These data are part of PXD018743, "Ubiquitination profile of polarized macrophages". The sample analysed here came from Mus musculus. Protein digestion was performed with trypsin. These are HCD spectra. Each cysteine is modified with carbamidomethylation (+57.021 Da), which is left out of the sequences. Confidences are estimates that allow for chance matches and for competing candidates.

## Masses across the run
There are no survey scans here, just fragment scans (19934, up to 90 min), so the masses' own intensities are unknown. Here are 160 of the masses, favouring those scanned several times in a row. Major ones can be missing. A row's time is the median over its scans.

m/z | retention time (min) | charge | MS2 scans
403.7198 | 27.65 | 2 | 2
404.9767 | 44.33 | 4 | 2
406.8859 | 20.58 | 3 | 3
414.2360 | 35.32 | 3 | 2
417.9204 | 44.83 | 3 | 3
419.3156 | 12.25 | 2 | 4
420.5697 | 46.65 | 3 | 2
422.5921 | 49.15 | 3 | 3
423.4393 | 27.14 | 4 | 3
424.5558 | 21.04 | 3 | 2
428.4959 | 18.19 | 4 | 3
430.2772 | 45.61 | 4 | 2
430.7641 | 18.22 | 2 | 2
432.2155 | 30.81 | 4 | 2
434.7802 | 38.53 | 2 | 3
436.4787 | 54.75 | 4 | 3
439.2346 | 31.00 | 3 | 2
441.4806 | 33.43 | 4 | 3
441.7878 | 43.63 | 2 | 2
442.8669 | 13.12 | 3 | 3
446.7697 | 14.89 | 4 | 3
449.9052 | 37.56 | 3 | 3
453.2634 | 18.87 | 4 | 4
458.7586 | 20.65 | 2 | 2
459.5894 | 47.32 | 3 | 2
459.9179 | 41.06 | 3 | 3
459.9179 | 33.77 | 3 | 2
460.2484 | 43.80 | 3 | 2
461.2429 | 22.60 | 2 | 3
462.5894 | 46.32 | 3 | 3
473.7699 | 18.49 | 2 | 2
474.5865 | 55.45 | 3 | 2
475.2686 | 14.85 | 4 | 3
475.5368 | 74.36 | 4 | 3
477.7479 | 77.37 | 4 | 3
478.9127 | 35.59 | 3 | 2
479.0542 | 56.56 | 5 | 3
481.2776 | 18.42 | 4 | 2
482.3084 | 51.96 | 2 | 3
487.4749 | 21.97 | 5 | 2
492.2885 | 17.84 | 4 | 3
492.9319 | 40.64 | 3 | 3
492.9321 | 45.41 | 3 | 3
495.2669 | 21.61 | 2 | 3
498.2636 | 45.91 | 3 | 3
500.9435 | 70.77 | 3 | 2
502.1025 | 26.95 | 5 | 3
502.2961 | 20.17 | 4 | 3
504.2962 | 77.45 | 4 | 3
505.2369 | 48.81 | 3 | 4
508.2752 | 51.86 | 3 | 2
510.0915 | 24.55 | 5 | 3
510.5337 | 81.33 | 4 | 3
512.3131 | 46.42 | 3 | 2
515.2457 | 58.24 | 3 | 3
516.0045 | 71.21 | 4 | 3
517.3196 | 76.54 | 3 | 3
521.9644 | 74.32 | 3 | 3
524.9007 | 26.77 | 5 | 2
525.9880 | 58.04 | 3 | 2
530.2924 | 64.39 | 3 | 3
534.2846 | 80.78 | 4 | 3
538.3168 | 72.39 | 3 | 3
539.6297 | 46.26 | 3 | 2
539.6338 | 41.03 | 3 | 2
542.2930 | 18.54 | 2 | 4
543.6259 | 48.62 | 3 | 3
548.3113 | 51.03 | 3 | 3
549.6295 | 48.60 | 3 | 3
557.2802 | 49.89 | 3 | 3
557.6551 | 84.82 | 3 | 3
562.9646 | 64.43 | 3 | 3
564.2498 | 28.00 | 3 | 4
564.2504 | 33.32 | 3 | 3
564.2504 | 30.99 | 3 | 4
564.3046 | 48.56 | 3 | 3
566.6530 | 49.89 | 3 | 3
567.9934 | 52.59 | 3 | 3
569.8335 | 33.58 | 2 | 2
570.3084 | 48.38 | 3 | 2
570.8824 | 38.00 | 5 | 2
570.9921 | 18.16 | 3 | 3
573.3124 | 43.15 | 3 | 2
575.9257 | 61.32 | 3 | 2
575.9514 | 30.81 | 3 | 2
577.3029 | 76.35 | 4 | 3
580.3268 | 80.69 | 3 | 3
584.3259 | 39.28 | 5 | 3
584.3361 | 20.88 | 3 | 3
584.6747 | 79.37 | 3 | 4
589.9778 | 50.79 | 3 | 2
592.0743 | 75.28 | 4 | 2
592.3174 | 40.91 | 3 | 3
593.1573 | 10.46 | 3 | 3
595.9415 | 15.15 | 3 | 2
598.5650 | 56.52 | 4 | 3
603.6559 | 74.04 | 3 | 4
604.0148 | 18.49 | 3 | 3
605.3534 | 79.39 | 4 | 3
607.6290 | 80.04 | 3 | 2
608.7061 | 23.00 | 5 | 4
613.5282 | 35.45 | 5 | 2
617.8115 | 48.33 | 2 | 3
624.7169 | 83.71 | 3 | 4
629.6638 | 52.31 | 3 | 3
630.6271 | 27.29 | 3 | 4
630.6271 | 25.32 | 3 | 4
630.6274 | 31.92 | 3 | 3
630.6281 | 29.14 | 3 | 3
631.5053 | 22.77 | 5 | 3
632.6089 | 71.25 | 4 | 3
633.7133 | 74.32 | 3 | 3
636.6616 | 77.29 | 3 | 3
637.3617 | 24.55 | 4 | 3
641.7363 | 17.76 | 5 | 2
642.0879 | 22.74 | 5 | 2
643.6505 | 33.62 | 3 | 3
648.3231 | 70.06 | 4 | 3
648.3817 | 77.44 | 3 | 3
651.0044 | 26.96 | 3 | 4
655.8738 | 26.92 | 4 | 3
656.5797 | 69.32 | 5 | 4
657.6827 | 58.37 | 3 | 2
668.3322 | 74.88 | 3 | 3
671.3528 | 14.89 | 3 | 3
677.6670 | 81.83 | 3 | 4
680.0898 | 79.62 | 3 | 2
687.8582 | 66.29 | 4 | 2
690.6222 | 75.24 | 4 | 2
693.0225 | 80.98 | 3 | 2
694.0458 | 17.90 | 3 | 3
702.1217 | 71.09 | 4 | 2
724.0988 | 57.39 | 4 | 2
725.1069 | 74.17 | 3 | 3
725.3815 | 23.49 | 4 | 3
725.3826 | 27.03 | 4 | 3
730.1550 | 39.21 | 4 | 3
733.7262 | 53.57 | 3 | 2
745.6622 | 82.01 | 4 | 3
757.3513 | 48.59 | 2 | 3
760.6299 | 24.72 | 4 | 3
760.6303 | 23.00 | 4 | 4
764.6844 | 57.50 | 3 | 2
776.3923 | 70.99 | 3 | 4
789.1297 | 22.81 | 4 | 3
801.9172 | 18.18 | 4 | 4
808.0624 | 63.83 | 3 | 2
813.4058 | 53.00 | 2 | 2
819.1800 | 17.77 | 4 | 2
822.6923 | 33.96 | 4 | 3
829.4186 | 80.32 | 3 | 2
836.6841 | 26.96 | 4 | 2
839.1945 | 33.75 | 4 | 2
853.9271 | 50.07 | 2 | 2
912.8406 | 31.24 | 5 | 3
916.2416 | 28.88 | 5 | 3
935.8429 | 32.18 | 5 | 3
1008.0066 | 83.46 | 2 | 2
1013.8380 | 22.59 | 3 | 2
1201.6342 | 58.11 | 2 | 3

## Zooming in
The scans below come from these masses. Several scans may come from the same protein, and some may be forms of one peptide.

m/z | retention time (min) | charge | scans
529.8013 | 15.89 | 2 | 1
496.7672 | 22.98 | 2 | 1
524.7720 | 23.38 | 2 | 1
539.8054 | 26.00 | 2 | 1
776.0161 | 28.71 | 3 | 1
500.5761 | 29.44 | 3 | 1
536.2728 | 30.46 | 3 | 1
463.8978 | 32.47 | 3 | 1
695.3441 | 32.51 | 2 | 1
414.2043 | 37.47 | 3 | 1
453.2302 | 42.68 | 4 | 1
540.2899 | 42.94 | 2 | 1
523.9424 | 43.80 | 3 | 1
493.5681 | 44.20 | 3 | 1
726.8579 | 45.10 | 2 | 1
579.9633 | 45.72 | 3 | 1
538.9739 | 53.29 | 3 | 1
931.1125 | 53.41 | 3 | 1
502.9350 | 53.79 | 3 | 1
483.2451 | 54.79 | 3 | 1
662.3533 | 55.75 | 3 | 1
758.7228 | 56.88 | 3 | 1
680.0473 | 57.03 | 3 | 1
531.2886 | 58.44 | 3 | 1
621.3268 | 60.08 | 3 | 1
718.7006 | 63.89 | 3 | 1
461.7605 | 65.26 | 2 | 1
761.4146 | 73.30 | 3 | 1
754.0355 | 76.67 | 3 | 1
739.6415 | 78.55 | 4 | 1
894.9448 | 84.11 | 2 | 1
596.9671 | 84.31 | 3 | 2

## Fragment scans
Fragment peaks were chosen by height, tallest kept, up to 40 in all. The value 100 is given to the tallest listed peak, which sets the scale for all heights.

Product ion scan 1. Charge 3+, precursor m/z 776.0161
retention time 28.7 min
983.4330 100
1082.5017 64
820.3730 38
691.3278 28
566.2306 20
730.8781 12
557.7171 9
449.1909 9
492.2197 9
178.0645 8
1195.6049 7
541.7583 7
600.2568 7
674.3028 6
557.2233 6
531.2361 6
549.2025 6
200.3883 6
Matches: no peptide assigned

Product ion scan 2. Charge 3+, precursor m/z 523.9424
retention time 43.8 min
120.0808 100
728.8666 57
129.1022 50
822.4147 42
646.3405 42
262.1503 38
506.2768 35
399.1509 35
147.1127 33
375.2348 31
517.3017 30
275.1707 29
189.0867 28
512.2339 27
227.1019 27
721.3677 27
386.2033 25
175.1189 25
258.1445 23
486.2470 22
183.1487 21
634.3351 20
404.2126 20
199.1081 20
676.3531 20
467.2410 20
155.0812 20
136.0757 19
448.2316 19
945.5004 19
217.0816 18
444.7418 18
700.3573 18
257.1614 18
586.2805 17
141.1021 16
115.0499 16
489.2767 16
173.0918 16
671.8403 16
Matches:
  LPEGDLGK[+114.0429]EIEQK, very high
Assignments: 129.1022 y1-H2O+; 147.1127 y1+; 183.1487 a2+; 257.1614 y2-H2O+; 258.1445 y2-NH3+; 275.1707 y2+; 386.2033 y3-H2O+; 399.1509 PEGD internal; 404.2126 y3+; 444.7418 y6++; 486.2470 y12+++; 512.2339 b5+; 517.3017 y4+; 646.3405 y5+; 728.8666 y12++; 945.5004 y7+

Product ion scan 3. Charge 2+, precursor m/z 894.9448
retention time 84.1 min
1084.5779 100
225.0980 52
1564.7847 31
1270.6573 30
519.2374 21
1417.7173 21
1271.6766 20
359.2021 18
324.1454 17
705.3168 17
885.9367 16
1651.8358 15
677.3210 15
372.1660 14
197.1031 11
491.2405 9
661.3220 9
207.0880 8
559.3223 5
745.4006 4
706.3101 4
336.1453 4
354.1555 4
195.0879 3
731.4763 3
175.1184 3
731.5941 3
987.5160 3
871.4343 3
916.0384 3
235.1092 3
Matches:
  HSFFWPLEWTVPSR, very high
Assignments: 175.1184 y1+; 197.1031 a2+; 207.0880 b2-H2O+; 225.0980 b2+; 235.1092 SF internal; 354.1555 b3-H2O+; 359.2021 y3+; 372.1660 b3+; 491.2405 a4+; 519.2374 b4+; 559.3223 y5+; 677.3210 a5+; 705.3168 b5+; 745.4006 y6+; 885.9367 precursor-H2O++; 987.5160 y8+; 1084.5779 y9+; 1270.6573 y10+; 1417.7173 y11+; 1564.7847 y12+; 1651.8358 y13+

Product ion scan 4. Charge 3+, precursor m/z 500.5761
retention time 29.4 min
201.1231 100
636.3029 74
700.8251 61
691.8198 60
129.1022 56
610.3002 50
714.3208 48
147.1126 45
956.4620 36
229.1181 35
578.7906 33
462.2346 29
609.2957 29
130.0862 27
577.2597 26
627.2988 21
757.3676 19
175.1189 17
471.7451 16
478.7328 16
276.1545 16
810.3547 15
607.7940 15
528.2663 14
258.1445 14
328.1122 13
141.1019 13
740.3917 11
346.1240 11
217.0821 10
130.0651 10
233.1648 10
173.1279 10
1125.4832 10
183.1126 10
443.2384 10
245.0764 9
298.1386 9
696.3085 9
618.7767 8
Matches:
  VEDTVK[+114.0429]HDWEK, very high
Assignments: 129.1022 y1-H2O+; 130.0862 y1-NH3+; 147.1126 y1+; 201.1231 a2+; 217.0821 DT internal; 229.1181 b2+; 245.0764 ED internal; 258.1445 y2-H2O+; 276.1545 y2+; 328.1122 EDT-H2O internal; 346.1240 EDT internal; 462.2346 y3+; 478.7328 y6++; 528.2663 y7++; 577.2597 y4+; 578.7906 y8++; 627.2988 y9-H2O++; 636.3029 y9++; 691.8198 y10-H2O++; 696.3085 y5-H2O+; 700.8251 y10++; 714.3208 y5+; 956.4620 y6+

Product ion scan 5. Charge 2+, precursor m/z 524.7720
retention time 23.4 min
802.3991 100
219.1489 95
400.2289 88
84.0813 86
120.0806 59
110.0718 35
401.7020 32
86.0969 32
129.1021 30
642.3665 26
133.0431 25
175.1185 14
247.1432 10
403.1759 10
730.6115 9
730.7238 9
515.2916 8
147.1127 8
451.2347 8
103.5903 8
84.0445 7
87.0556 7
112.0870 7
Matches:
  FVCK[+114.0429]PGAR, high
Assignments: 112.0870 immonium R-NH3; 120.0806 immonium F; 133.0431 immonium C(cam); 175.1185 y1+; 219.1489 a2+; 247.1432 b2+; 400.2289 y4+; 401.7020 y6++; 403.1759 CK[+114.0429] internal; 451.2347 y7++; 642.3665 y5+; 802.3991 y6+

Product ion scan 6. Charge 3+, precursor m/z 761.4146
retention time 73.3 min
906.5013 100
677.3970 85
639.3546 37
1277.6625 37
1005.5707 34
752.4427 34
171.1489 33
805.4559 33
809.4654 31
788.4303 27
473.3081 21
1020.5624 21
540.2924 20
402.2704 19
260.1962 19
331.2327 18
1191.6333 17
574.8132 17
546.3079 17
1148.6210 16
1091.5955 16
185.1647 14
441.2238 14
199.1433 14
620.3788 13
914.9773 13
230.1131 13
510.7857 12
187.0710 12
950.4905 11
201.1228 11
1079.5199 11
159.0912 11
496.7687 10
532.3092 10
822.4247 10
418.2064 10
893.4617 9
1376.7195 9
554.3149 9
Matches:
  VVGFHVLGPNAGEVTQGFAAALK, very high
Assignments: 171.1489 a2+; 187.0710 GE internal; 199.1433 b2+; 201.1228 VT internal; 230.1131 TQ internal; 260.1962 y2+; 331.2327 y3+; 402.2704 y4+; 441.2238 VGFH internal; 473.3081 y5+; 510.7857 b10++; 540.2924 b5+; 546.3079 b11++; 574.8132 b12++; 620.3788 y6+; 639.3546 b6+; 677.3970 y7+; 752.4427 b7+; 788.4303 y8-NH3+; 805.4559 y8+; 809.4654 b8+; 906.5013 y9+; 1005.5707 y10+; 1020.5624 b10+; 1091.5955 b11+; 1148.6210 b12+; 1191.6333 y12+; 1277.6625 b13+; 1376.7195 b14+

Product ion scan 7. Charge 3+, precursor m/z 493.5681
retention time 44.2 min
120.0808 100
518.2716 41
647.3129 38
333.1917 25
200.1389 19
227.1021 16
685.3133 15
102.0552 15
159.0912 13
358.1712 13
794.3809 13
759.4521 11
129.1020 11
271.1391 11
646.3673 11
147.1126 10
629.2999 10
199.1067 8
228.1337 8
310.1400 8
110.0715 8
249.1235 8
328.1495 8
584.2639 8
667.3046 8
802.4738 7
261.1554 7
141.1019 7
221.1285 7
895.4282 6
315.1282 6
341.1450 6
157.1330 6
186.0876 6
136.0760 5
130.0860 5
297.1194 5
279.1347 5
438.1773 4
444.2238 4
Matches:
  DK[+114.0429]PETFEGQWK, very high
Assignments: 102.0552 immonium E; 120.0808 immonium F; 129.1020 y1-H2O+; 130.0860 y1-NH3+; 147.1126 y1+; 159.0912 immonium W; 186.0876 GQ internal; 199.1067 PE-CO internal; 221.1285 TF-CO internal; 227.1021 PE internal; 249.1235 TF internal; 297.1194 EGQ-H2O internal; 310.1400 PET-H2O internal; 315.1282 EGQ internal; 328.1495 PET internal; 333.1917 y2+; 341.1450 b2-NH3+; 358.1712 b2+; 444.2238 y3-NH3+; 518.2716 y4+; 584.2639 b4+; 629.2999 y5-H2O+; 647.3129 y5+; 667.3046 b5-H2O+; 685.3133 b5+; 794.3809 y6+; 895.4282 y7+

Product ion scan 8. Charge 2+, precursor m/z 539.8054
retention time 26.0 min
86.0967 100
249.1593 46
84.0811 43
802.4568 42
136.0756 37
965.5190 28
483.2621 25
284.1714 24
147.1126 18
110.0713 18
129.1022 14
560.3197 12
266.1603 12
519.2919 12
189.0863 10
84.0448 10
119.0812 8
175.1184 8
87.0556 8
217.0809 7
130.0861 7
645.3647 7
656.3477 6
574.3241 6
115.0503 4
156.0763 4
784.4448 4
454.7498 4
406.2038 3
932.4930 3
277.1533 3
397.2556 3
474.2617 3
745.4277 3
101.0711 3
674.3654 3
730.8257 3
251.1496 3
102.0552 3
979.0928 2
Matches:
  IYK[+114.0429]YIHK, very high
Assignments: 84.0811 immonium K-NH3; 86.0967 immonium L/I; 110.0713 immonium H; 129.1022 y1-H2O+; 130.0861 y1-NH3+; 136.0756 immonium Y; 147.1126 y1+; 249.1593 a2+; 251.1496 IH internal; 266.1603 y2-H2O+; 277.1533 b2+; 284.1714 y2+; 397.2556 y3+; 483.2621 y6++; 519.2919 b3+; 560.3197 y4+; 656.3477 K[+114.0429]YIH internal; 802.4568 y5+; 932.4930 b6+; 965.5190 y6+

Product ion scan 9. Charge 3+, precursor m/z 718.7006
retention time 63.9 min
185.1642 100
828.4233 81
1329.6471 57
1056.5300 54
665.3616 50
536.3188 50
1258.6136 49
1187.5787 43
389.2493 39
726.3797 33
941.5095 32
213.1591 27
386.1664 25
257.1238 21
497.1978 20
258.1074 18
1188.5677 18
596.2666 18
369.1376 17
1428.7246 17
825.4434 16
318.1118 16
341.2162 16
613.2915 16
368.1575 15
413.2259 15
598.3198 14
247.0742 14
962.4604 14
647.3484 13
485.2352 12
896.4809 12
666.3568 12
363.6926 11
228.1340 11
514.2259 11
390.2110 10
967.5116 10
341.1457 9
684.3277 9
Matches:
  LVQEGAQVAAMDLYEFK[+114.0429]K, very high
Assignments: 185.1642 a2+; 213.1591 b2+; 228.1340 VQ internal; 247.0742 MD internal; 257.1238 GAQ internal; 258.1074 QE internal; 318.1118 AMD internal; 341.2162 b3+; 386.1664 QEGA internal; 389.2493 y2+; 390.2110 FK[+114.0429] internal; 536.3188 y3+; 598.3198 b6+; 647.3484 y4-H2O+; 665.3616 y4+; 726.3797 b7+; 825.4434 b8+; 828.4233 y5+; 896.4809 b9+; 941.5095 y6+; 962.4604 y16-H2O++; 967.5116 b10+; 1056.5300 y7+; 1187.5787 y8+; 1258.6136 y9+; 1329.6471 y10+; 1428.7246 y11+

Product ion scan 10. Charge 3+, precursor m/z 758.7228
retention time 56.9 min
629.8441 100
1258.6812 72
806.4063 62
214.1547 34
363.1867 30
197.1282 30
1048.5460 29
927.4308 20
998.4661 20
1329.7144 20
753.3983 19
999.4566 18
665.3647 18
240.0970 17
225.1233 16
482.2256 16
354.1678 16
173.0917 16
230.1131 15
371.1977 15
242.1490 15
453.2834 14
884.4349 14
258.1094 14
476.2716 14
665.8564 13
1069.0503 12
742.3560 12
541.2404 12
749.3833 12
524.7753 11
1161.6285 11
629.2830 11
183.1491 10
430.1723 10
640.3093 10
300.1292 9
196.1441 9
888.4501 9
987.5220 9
Matches:
  QLEQFNGQAPLK[+114.0429]GCLLSEK, very high
Assignments: 173.0917 y3-H2O++; 214.1547 a2+; 225.1233 b2-NH3+; 230.1131 EQ-CO internal; 240.0970 EQ-H2O internal; 242.1490 b2+; 258.1094 EQ internal; 300.1292 NGQ internal; 354.1678 b3-NH3+; 363.1867 y3+; 453.2834 PLK[+114.0429] internal; 476.2716 y4+; 482.2256 b4-NH3+; 524.7753 y8++; 629.8441 y10++; 665.3647 y11++; 742.3560 b6-H2O+; 749.3833 y6+; 806.4063 y7+; 888.4501 y15++; 927.4308 b8-H2O+; 998.4661 b9-H2O+; 999.4566 b9-NH3+; 1048.5460 y8+; 1161.6285 y9+; 1258.6812 y10+; 1329.7144 y11+

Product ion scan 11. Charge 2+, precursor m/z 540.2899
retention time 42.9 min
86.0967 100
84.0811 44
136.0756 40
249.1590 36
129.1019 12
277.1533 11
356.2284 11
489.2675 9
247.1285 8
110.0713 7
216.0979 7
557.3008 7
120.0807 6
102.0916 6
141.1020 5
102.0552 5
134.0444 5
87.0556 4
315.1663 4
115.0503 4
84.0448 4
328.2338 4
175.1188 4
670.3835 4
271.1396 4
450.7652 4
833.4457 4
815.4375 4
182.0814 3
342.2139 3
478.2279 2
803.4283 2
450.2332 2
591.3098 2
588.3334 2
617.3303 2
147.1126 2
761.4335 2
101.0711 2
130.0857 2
Matches:
  IYTNVK[+114.0429]ID, very high
Assignments: 86.0967 immonium L/I; 87.0556 immonium N; 134.0444 y1+; 136.0756 immonium Y; 216.0979 TN internal; 247.1285 y2+; 249.1590 a2+; 277.1533 b2+; 315.1663 TNV internal; 328.2338 K[+114.0429]I-CO internal; 342.2139 VK[+114.0429] internal; 356.2284 K[+114.0429]I internal; 478.2279 YTNV internal; 489.2675 y3+; 557.3008 TNVK[+114.0429] internal; 588.3334 y4+; 591.3098 b5+; 803.4283 y6+; 815.4375 b6-H2O+; 833.4457 b6+

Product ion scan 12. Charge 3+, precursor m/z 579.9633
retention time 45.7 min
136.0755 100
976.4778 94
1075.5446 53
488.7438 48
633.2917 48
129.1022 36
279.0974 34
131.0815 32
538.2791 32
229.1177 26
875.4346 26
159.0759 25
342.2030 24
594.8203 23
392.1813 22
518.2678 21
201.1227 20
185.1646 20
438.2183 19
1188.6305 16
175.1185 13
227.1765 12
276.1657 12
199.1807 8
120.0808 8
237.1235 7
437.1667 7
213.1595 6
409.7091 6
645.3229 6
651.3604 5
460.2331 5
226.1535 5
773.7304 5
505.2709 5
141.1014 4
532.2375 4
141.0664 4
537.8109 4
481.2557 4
Matches:
  GTYDILVTK[+114.0429]DNQTR, very high
Assignments: 131.0815 a2+; 136.0755 immonium Y; 141.0664 b2-H2O+; 159.0759 b2+; 175.1185 y1+; 185.1646 LV-CO internal; 199.1807 IL-CO internal; 201.1227 VT internal; 213.1595 LV internal; 227.1765 IL internal; 229.1177 DI internal; 276.1657 y2+; 279.0974 YD internal; 342.2030 DIL internal; 392.1813 YDI internal; 437.1667 b4+; 438.2183 y6++; 488.7438 y7++; 518.2678 y4+; 532.2375 b5-H2O+; 538.2791 y8++; 594.8203 y9++; 633.2917 y5+; 645.3229 b6-H2O+; 651.3604 y10++; 875.4346 y6+; 976.4778 y7+; 1075.5446 y8+; 1188.6305 y9+

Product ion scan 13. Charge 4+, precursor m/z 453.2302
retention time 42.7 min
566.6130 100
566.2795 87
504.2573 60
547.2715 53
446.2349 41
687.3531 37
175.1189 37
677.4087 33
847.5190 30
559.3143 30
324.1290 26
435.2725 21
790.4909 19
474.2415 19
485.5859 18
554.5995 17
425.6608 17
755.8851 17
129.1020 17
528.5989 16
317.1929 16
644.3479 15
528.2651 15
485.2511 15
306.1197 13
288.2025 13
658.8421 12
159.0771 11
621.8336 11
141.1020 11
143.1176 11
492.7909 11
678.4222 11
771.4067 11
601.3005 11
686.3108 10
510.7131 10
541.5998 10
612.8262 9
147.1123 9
Matches:
  IGEHMEEHGIK[+114.0429]FIR, very high
Assignments: 143.1176 a2+; 175.1189 y1+; 288.2025 y2+; 306.1197 GEH-H2O internal; 324.1290 GEH internal; 435.2725 y3+; 492.7909 y7++; 504.2573 y11+++; 510.7131 b9++; 547.2715 y12+++; 566.2795 y13+++; 566.6130 y13+++ 13C; 612.8262 y9-H2O++; 621.8336 y9++; 677.4087 y4+; 687.3531 y10++; 755.8851 y11++; 790.4909 y5+; 847.5190 y6+

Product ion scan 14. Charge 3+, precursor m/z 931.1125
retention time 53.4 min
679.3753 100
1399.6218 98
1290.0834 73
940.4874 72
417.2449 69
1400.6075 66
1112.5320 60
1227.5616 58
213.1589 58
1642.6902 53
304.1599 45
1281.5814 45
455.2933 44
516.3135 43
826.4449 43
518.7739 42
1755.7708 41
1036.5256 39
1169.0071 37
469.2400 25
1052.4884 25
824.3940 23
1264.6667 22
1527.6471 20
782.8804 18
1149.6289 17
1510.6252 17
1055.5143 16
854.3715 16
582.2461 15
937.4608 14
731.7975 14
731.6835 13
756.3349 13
Matches:
  IVK[+114.0429]TDEHVIDQGDDGDNFYVIER, very high
Assignments: 213.1589 b2+; 304.1599 y2+; 417.2449 y3+; 455.2933 b3+; 469.2400 b7++; 516.3135 y4+; 518.7739 b8++; 679.3753 y5+; 782.8804 b13++; 826.4449 y6+; 937.4608 b7+; 940.4874 y7+; 1055.5143 y8+; 1112.5320 y9+; 1149.6289 b9+; 1169.0071 y20++; 1227.5616 y10+; 1281.5814 y21-NH3++; 1290.0834 y21++; 1399.6218 y12+; 1510.6252 y13-NH3+; 1642.6902 y14+; 1755.7708 y15+

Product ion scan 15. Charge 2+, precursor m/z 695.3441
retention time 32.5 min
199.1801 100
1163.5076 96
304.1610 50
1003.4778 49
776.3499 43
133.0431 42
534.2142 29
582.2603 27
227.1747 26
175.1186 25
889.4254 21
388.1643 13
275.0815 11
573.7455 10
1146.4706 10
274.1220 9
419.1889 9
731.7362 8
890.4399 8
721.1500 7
Matches:
  IICNLK[+114.0429]DDER, very high
Assignments: 133.0431 immonium C(cam); 175.1186 y1+; 199.1801 a2+; 227.1747 b2+; 274.1220 IC internal; 275.0815 CN internal; 304.1610 y2+; 388.1643 ICN internal; 419.1889 y3+; 534.2142 y4+; 573.7455 y8-NH3++; 582.2603 y8++; 776.3499 y5+; 1003.4778 y7+; 1163.5076 y8+

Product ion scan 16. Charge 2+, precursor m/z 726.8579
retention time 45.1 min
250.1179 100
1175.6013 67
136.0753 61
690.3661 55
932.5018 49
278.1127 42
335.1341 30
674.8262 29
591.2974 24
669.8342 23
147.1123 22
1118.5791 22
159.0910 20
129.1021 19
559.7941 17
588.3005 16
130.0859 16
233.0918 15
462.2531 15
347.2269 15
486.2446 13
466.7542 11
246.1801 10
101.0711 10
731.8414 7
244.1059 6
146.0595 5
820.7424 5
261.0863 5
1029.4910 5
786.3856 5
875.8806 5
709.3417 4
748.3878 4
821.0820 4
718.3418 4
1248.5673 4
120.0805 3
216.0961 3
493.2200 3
Matches:
  NYGWK[+114.0429]VEDTVK, very high
Assignments: 129.1021 y1-H2O+; 130.0859 y1-NH3+; 136.0753 immonium Y; 147.1123 y1+; 159.0910 immonium W; 244.1059 GW internal; 246.1801 y2+; 250.1179 a2+; 261.0863 b2-NH3+; 278.1127 b2+; 335.1341 b3+; 347.2269 y3+; 462.2531 y4+; 466.7542 y7++; 486.2446 GWK[+114.0429] internal; 559.7941 y8++; 588.3005 y9++; 591.2974 y5+; 669.8342 y10++; 690.3661 y6+; 718.3418 precursor-NH3++; 932.5018 y7+; 1118.5791 y8+; 1175.6013 y9+

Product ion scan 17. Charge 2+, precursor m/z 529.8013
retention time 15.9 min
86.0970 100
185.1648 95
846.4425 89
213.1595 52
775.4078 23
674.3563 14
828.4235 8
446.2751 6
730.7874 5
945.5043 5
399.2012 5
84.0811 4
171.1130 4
Matches:
  IVATNNK[+114.0429]GK, high
  IVATNNKGK[+114.0429], very low
The peaks do not settle the modification site.
Assignments for the leading candidate: 84.0811 immonium K-NH3; 86.0970 immonium L/I; 171.1130 VA internal; 185.1648 a2+; 213.1595 b2+; 446.2751 y3+; 674.3563 y5+; 775.4078 y6+; 828.4235 y7-H2O+; 846.4425 y7+; 945.5043 y8+

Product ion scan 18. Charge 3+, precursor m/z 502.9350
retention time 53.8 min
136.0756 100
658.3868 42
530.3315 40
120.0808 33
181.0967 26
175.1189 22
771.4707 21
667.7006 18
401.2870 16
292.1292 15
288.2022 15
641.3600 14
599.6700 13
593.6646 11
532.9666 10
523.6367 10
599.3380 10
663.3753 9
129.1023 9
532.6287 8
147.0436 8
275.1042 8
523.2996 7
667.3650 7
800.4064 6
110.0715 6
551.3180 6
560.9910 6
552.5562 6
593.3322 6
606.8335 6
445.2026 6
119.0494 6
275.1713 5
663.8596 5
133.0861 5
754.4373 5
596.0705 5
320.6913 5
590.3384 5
Matches:
  YQDSK[+114.0429]LQEILR, very high
Assignments: 136.0756 immonium Y; 175.1189 y1+; 275.1042 b2-NH3+; 288.2022 y2+; 292.1292 b2+; 320.6913 y5-H2O++; 401.2870 y3+; 445.2026 DSK[+114.0429] internal; 530.3315 y4+; 599.3380 y9-H2O++; 641.3600 y5-NH3+; 658.3868 y5+; 663.8596 y10-NH3++; 754.4373 y6-NH3+; 771.4707 y6+

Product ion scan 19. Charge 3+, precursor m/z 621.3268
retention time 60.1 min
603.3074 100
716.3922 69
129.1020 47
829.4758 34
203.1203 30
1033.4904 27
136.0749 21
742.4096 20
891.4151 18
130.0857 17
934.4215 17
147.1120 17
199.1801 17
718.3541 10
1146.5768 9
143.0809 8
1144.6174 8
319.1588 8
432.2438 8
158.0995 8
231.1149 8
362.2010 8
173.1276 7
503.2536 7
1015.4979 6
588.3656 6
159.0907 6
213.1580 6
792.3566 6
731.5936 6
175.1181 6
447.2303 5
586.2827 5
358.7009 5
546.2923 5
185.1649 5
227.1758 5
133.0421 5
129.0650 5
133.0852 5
Matches:
  AAFGK[+114.0429]ESEVLIGNLGDK, very high
Assignments: 129.1020 y1-H2O+; 130.0857 y1-NH3+; 143.0809 b2+; 147.1120 y1+; 185.1649 VL-CO internal; 199.1801 LI-CO internal; 213.1580 VL internal; 227.1758 LI internal; 319.1588 y3+; 358.7009 y7++; 432.2438 y4+; 447.2303 FGK[+114.0429] internal; 546.2923 y5+; 586.2827 y6-NH3+; 603.3074 y6+; 716.3922 y7+; 718.3541 b6+; 829.4758 y8+; 934.4215 b8+; 1033.4904 b9+; 1144.6174 y11+; 1146.5768 b10+

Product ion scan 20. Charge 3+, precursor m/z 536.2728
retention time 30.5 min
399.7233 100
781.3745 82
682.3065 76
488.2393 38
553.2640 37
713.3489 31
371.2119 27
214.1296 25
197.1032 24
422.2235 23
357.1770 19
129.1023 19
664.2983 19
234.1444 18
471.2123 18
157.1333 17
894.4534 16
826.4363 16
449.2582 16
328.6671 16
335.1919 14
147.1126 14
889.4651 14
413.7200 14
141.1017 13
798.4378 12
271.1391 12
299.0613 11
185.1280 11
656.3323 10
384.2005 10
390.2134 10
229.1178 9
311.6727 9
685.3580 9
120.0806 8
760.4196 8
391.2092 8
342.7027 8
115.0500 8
Matches:
  GRPCK[+114.0429]IVEMSTSK, very high
Assignments: 129.1023 y1-H2O+; 147.1126 y1+; 197.1032 b2-NH3+; 214.1296 b2+; 229.1178 VE internal; 234.1444 y2+; 335.1919 y3+; 357.1770 b5++; 413.7200 b6++; 422.2235 y4+; 471.2123 b4+; 553.2640 y5+; 656.3323 RPCK[+114.0429] internal; 664.2983 y6-H2O+; 682.3065 y6+; 685.3580 a5+; 713.3489 b5+; 781.3745 y7+; 798.4378 a6+; 826.4363 b6+; 894.4534 y8+

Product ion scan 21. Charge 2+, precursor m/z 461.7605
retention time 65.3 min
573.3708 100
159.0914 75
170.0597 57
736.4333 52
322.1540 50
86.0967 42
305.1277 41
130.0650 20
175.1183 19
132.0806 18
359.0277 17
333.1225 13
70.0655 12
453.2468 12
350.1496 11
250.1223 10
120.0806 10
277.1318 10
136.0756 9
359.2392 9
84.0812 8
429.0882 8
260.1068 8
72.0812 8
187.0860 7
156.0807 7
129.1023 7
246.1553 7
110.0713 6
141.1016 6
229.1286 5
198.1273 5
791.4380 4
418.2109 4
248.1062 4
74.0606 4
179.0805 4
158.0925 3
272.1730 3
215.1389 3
Matches:
  WYLTLAR, high
Assignments: 74.0606 immonium T; 86.0967 immonium L/I; 136.0756 immonium Y; 158.0925 y1-NH3+; 159.0914 immonium W; 175.1183 y1+; 215.1389 LT internal; 229.1286 y2-NH3+; 246.1553 y2+; 322.1540 a2+; 350.1496 b2+; 359.2392 y3+; 453.2468 precursor-NH3++; 573.3708 y5+; 736.4333 y6+

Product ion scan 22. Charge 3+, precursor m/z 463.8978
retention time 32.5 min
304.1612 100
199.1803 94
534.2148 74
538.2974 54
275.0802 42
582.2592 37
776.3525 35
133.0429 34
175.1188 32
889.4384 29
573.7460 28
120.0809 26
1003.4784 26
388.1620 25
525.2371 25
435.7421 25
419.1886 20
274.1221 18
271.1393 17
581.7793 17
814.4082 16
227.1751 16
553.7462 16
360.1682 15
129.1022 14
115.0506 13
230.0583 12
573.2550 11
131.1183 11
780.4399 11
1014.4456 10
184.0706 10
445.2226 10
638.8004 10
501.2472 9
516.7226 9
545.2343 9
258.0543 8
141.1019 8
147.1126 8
The same neutral mass as scan 15, in a different charge state and at about the same time. The peaks in common include scan 15's b2+, y1+, y2+, y3+, y4+, y5+, y7+ and y8++.
Matches:
  IICNLK[+114.0429]DDER, very high
Assignments: 133.0429 immonium C(cam); 175.1188 y1+; 199.1803 a2+; 227.1751 b2+; 274.1221 IC internal; 275.0802 CN internal; 304.1612 y2+; 388.1620 ICN internal; 419.1886 y3+; 445.2226 y6++; 501.2472 b4+; 534.2148 y4+; 573.2550 y8-H2O++; 573.7460 y8-NH3++; 582.2592 y8++; 638.8004 y9++; 776.3525 y5+; 889.4384 y6+; 1003.4784 y7+

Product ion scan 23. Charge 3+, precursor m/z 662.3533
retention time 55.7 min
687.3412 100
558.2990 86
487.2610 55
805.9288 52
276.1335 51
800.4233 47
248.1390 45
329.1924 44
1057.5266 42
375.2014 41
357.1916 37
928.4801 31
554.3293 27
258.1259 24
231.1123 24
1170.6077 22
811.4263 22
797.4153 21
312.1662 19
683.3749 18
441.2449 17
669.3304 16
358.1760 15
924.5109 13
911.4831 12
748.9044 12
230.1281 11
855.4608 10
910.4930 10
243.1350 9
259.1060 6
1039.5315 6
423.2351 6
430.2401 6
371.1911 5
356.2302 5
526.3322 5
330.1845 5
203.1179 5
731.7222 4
Matches:
  QFVPTK[+114.0429]IEQIEAGTPGR, very high
Assignments: 243.1350 IE internal; 248.1390 a2+; 258.1259 b2-H2O+; 259.1060 b2-NH3+; 276.1335 b2+; 312.1662 y3-NH3+; 329.1924 y3+; 356.2302 K[+114.0429]I internal; 357.1916 b3-H2O+; 358.1760 b3-NH3+; 371.1911 IEQ internal; 375.2014 b3+; 423.2351 PTK[+114.0429]-H2O internal; 430.2401 y4+; 441.2449 PTK[+114.0429] internal; 487.2610 y5+; 554.3293 PTK[+114.0429]I internal; 558.2990 y6+; 669.3304 y7-H2O+; 683.3749 PTK[+114.0429]IE internal; 687.3412 y7+; 800.4233 y8+; 805.9288 y14++; 811.4263 PTK[+114.0429]IEQ internal; 855.4608 y15++; 928.4801 y9+; 1057.5266 y10+; 1170.6077 y11+

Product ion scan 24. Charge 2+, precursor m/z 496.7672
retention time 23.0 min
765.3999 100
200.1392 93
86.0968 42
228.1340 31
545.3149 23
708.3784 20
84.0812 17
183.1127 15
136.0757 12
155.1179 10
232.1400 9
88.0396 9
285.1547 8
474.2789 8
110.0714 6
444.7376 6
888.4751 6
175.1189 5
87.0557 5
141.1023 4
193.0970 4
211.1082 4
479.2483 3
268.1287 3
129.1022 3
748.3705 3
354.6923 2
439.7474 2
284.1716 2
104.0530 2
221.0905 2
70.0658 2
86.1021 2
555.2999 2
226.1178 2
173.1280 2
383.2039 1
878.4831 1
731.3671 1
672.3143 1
Matches:
  NLGYAK[+114.0429]GR, very high
Assignments: 86.0968 immonium L/I; 87.0557 a1+; 136.0757 immonium Y; 175.1189 y1+; 193.0970 GY-CO internal; 200.1392 a2+; 211.1082 b2-NH3+; 221.0905 GY internal; 228.1340 b2+; 232.1400 y2+; 268.1287 b3-NH3+; 285.1547 b3+; 354.6923 y5++; 383.2039 y6++; 439.7474 y7++; 474.2789 y3+; 545.3149 y4+; 708.3784 y5+; 748.3705 y6-NH3+; 765.3999 y6+; 878.4831 y7+

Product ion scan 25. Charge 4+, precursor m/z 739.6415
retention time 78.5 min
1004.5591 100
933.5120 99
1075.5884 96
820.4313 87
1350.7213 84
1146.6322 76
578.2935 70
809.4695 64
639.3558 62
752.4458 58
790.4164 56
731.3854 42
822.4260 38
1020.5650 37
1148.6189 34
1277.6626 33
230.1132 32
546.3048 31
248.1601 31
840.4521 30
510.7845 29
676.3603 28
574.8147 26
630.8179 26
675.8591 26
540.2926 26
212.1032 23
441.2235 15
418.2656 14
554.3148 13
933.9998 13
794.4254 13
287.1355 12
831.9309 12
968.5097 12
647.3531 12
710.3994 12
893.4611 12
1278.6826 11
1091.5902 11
Against scan 6, the neutral mass is about 673.31 Da heavier. The peaks in common include that scan's b8+, b10+, b10++, b11+, b11++, b12+, b12++ and b13+. Moved by the same mass: scan 6's y2+ to 933.5120 (y7+ here), y3+ to 1004.5591 (y8+ here), y4+ to 1075.5884 (y9+ here), y5+ to 1146.6322 (y10+ here), y7+ to 1350.7213 (y12+ here).
Matches:
  VVGFHVLGPNAGEVTQGFAAALK[+114.0429]CGLTK, very high
Assignments: 212.1032 PN internal; 230.1132 TQ internal; 248.1601 y2+; 287.1355 TQG internal; 418.2656 y4+; 441.2235 VGFH internal; 510.7845 b10++; 540.2926 b5+; 546.3048 b11++; 574.8147 b12++; 578.2935 y5+; 630.8179 b13-NH3++; 639.3558 b6+; 647.3531 y11++; 675.8591 y12++; 676.3603 y12++ 13C; 731.3854 y13-NH3++; 752.4458 b7+; 790.4164 y14++; 794.4254 b16-H2O++; 809.4695 b8+; 820.4313 y6+; 831.9309 b17++; 933.5120 y7+; 968.5097 y18++; 1004.5591 y8+; 1020.5650 b10+; 1075.5884 y9+; 1091.5902 b11+; 1146.6322 y10+; 1148.6189 b12+; 1277.6626 b13+; 1350.7213 y12+

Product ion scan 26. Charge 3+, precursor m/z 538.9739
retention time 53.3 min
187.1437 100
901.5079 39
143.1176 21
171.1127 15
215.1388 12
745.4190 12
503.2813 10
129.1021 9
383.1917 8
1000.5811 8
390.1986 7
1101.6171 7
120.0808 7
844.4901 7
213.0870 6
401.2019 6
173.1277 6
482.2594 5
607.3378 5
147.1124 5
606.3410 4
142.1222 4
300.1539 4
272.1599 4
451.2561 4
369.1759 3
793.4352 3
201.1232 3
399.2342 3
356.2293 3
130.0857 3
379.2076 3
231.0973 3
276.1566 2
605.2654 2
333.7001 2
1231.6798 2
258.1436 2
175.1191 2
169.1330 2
Matches:
  TIGLETVGVK[+114.0429]INEK, high
Assignments: 129.1021 y1-H2O+; 130.0857 y1-NH3+; 143.1176 IG-CO internal; 147.1124 y1+; 171.1127 IG internal; 173.1277 TV-CO internal; 187.1437 a2+; 201.1232 TV internal; 213.0870 ET-H2O internal; 215.1388 b2+; 231.0973 ET internal; 258.1436 y2-H2O+; 272.1599 b3+; 276.1566 y2+; 300.1539 GLE internal; 356.2293 K[+114.0429]I internal; 390.1986 y3+; 399.2342 GVK[+114.0429] internal; 401.2019 GLET internal; 451.2561 y7++; 503.2813 y4+; 745.4190 y5+; 844.4901 y6+; 901.5079 y7+; 1000.5811 y8+; 1101.6171 y9+

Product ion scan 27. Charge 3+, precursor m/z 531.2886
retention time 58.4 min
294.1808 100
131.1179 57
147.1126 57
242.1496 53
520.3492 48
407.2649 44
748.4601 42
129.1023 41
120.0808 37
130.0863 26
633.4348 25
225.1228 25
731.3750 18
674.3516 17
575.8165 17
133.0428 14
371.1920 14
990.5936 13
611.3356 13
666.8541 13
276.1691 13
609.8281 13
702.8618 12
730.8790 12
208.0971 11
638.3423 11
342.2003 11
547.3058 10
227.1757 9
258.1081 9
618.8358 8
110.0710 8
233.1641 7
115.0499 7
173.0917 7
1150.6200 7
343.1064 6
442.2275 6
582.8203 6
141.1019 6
Matches:
  LQEACK[+114.0429]DILLFK, very high
Assignments: 120.0808 immonium F; 129.1023 y1-H2O+; 130.0863 y1-NH3+; 133.0428 immonium C(cam); 147.1126 y1+; 225.1228 b2-NH3+; 227.1757 IL internal; 242.1496 b2+; 258.1081 QE internal; 276.1691 y2-H2O+; 294.1808 y2+; 342.2003 DIL internal; 371.1920 b3+; 407.2649 y3+; 442.2275 b4+; 520.3492 y4+; 575.8165 y8++; 611.3356 y9++; 633.4348 y5+; 666.8541 y10-H2O++; 730.8790 y11-H2O++; 731.3750 y11-NH3++; 748.4601 y6+; 990.5936 y7+; 1150.6200 y8+

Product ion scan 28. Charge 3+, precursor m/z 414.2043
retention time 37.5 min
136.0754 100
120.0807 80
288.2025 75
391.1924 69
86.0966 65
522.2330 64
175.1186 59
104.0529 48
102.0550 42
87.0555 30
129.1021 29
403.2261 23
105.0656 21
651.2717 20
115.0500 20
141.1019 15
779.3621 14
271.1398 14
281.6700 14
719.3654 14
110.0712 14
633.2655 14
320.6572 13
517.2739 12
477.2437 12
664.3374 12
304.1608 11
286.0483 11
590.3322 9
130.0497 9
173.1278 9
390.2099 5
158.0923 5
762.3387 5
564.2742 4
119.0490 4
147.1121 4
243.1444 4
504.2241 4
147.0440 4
Matches:
  FK[+114.0429]SLEMSER, very high
Assignments: 86.0966 immonium L/I; 102.0550 immonium E; 104.0529 immonium M; 120.0807 immonium F; 158.0923 y1-NH3+; 175.1186 y1+; 304.1608 y2+; 390.2099 b2+; 391.1924 y3+; 477.2437 b3+; 504.2241 y4-H2O+; 522.2330 y4+; 590.3322 b4+; 633.2655 y5-H2O+; 651.2717 y5+; 719.3654 b5+

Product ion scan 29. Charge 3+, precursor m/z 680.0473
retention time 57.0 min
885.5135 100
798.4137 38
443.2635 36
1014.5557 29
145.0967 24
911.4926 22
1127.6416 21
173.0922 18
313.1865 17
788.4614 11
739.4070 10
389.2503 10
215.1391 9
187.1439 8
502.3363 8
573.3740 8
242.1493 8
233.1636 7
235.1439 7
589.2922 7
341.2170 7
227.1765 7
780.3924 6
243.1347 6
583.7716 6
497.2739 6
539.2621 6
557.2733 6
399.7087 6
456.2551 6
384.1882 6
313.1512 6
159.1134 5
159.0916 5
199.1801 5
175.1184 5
Matches:
  TAGQQALQILEPSQALK[+114.0429]K, very high
Assignments: 145.0967 a2+; 173.0922 b2+; 199.1801 IL-CO internal; 215.1391 LE-CO internal; 227.1765 IL internal; 242.1493 LQ internal; 243.1347 LE internal; 313.1512 PSQ internal; 313.1865 QAL internal; 384.1882 PSQA internal; 389.2503 y2+; 443.2635 y7++; 497.2739 PSQAL internal; 502.3363 y3+; 539.2621 b6-H2O+; 557.2733 b6+; 573.3740 y4+; 739.4070 PSQALK[+114.0429] internal; 780.3924 b8-H2O+; 788.4614 y6+; 798.4137 b8+; 885.5135 y7+; 911.4926 b9+; 1014.5557 y8+; 1127.6416 y9+

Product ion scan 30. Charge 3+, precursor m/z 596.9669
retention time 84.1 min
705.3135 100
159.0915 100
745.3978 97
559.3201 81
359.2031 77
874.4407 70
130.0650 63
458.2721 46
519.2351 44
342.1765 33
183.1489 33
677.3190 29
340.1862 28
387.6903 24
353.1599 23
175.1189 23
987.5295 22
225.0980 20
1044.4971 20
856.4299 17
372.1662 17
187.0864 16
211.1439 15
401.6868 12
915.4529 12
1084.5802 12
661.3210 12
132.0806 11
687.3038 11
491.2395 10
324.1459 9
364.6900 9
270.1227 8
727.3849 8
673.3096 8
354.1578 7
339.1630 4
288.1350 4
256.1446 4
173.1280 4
The same neutral mass as scan 3, at another charge and at about the same time. The peaks in common include that scan's b4+, b5+, y1+, y3+, y5+, y6+, y8+ and y9+.
Matches:
  HSFFWPLEWTVPSR, very high
Assignments: 159.0915 immonium W; 175.1189 y1+; 183.1489 PL-CO internal; 211.1439 PL internal; 225.0980 b2+; 270.1227 WT-H2O internal; 288.1350 WT internal; 340.1862 PLE internal; 342.1765 y3-NH3+; 353.1599 b5++; 354.1578 b3-H2O+; 359.2031 y3+; 364.6900 y6-NH3++; 372.1662 b3+; 401.6868 b6++; 458.2721 y4+; 491.2395 a4+; 519.2351 b4+; 559.3201 y5+; 677.3190 a5+; 687.3038 b5-H2O+; 705.3135 b5+; 727.3849 y6-H2O+; 745.3978 y6+; 856.4299 y7-H2O+; 874.4407 y7+; 915.4529 b7+; 987.5295 y8+; 1044.4971 b8+; 1084.5802 y9+

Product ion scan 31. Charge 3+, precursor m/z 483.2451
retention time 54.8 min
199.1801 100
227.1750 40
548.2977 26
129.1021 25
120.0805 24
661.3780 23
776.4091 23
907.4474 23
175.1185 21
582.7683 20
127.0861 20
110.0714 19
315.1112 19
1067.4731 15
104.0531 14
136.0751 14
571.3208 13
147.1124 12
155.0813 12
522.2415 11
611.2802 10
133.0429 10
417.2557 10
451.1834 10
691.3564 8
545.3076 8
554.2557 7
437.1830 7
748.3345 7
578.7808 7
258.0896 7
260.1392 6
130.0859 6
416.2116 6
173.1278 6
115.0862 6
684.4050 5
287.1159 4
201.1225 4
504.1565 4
Matches:
  LLGPCMDIMK[+114.0429]R, very high
Assignments: 104.0531 immonium M; 127.0861 GP-CO internal; 133.0429 immonium C(cam); 155.0813 GP internal; 175.1185 y1+; 199.1801 a2+; 227.1750 b2+; 258.0896 PC internal; 315.1112 GPC internal; 417.2557 y2+; 504.1565 PCMD internal; 548.2977 y3+; 582.7683 y8++; 611.2802 y9++; 661.3780 y4+; 776.4091 y5+; 907.4474 y6+; 1067.4731 y7+

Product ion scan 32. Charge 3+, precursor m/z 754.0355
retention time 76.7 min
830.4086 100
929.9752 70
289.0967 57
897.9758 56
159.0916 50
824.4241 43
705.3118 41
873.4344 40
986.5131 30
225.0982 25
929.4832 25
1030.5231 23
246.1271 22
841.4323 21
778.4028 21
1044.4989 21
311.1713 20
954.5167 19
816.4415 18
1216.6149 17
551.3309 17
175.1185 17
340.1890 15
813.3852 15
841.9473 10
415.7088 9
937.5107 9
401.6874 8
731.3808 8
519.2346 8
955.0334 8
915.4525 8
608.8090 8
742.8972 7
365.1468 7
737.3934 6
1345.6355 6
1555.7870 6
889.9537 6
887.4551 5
Compared with scan 30, the neutral mass is about 471.21 Da heavier. The peaks in common include that scan's b2+, b4+, b5+, b6++, b7+ and b8+. Shifted by that mass: that scan's y3+ to 830.4086 (y7+ here), y4+ to 929.4832 (y8+ here), y5+ to 1030.5231 (y9+ here), y6+ to 1216.6149 (y10+ here), y7+ to 1345.6355 (y11+ here).
Matches:
  HSFFWPLEWTVPSRDNNK, very high
Assignments: 159.0916 immonium W; 225.0982 b2+; 340.1890 PLE internal; 401.6874 b6++; 415.7088 y7++; 519.2346 b4+; 608.8090 y10++; 705.3118 b5+; 778.4028 y13++; 813.3852 y7-NH3+; 830.4086 y7+; 887.4551 a7+; 915.4525 b7+; 929.4832 y8+; 1030.5231 y9+; 1044.4989 b8+; 1216.6149 y10+; 1345.6355 y11+; 1555.7870 y13+

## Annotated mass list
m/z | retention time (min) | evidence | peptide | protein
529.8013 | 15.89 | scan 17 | IVATNNK[+114.0429]GK (site uncertain) | Txnrd1
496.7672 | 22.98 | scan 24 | NLGYAK[+114.0429]GR | Apobec3
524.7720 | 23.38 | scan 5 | FVCK[+114.0429]PGAR | Exoc4
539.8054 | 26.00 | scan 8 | IYK[+114.0429]YIHK | Msmo1
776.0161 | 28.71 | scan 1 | no label | -
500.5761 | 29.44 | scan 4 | VEDTVK[+114.0429]HDWEK | Txnrd1
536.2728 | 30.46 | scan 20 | GRPCK[+114.0429]IVEMSTSK | Eif5a (or a close relative)
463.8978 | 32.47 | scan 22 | IICNLK[+114.0429]DDER | Txnrd1
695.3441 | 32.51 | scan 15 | IICNLK[+114.0429]DDER | Txnrd1
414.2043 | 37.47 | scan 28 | FK[+114.0429]SLEMSER | Prkar2a
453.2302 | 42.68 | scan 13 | IGEHMEEHGIK[+114.0429]FIR | Txnrd1
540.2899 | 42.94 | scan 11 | IYTNVK[+114.0429]ID | Tm9sf3
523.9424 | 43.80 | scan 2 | LPEGDLGK[+114.0429]EIEQK | Eif5a
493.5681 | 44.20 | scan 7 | DK[+114.0429]PETFEGQWK | Msmo1
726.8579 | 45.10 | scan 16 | NYGWK[+114.0429]VEDTVK | Txnrd1
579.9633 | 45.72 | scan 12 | GTYDILVTK[+114.0429]DNQTR | Prkar2a
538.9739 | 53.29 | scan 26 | TIGLETVGVK[+114.0429]INEK | Txnrd1
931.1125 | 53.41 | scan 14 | IVK[+114.0429]TDEHVIDQGDDGDNFYVIER | Prkar2a
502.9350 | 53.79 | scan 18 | YQDSK[+114.0429]LQEILR | Apobec3
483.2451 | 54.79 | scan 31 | LLGPCMDIMK[+114.0429]R | Prkar2a
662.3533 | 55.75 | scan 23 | QFVPTK[+114.0429]IEQIEAGTPGR | Txnrd1
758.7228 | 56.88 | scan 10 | QLEQFNGQAPLK[+114.0429]GCLLSEK | Apobec3
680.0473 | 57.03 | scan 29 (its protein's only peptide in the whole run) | TAGQQALQILEPSQALK[+114.0429]K | Polk (rests on one peptide)
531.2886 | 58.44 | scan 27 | LQEACK[+114.0429]DILLFK | Prkar2a (or a close relative)
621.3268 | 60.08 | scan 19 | AAFGK[+114.0429]ESEVLIGNLGDK | Exoc4
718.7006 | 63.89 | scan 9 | LVQEGAQVAAMDLYEFK[+114.0429]K | Apobec3
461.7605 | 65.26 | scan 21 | WYLTLAR | Msmo1
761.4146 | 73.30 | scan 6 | VVGFHVLGPNAGEVTQGFAAALK | Txnrd1
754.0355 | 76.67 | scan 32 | HSFFWPLEWTVPSRDNNK | Txnrd1
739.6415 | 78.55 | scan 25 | VVGFHVLGPNAGEVTQGFAAALK[+114.0429]CGLTK | Txnrd1
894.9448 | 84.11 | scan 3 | HSFFWPLEWTVPSR | Txnrd1
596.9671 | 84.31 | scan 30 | HSFFWPLEWTVPSR | Txnrd1

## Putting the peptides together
- Scans 2 and 20: 2 peptides of Eukaryotic translation initiation factor 5A-1 (Eif5a, P63242). These scans cover residues 35-47 and 114-126 of its 154 residues. 1 of the peptides could also come from a close relative.
- Scans 3, 4, 6, 13, 15, 16, 17, 22, 23, 25, 26, 30 and 32: 11 peptides of Thioredoxin reductase 1, cytoplasmic (Txnrd1, Q9JMH6). These scans cover residues 199-214, 254-262, 350-380, 413-426, 517-534 and 539-576 of its 613 residues.
- Scans 5 and 19: 2 peptides of Exocyst complex component 4 (Exoc4, O35382). These scans cover residues 488-495 and 678-694 of its 975 residues.
- Scans 7, 8 and 21: 3 peptides of Methylsterol monooxygenase 1 (Msmo1, Q9CRA4). These scans cover residues 86-96, 135-141 and 165-171 of its 293 residues.
- Scans 9, 10, 18 and 24: 4 peptides of DNA dC->dU-editing enzyme APOBEC-3 (Apobec3, Q99J72). These scans cover residues 43-50, 157-174, 199-209 and 277-295 of its 440 residues.
- Scans 12, 14, 27, 28 and 31: 5 peptides of cAMP-dependent protein kinase type II-alpha regulatory subunit (Prkar2a, P12367). These scans cover residues 127-138, 156-192, 259-267 and 367-377 of its 401 residues. 1 of the peptides could also come from a close relative.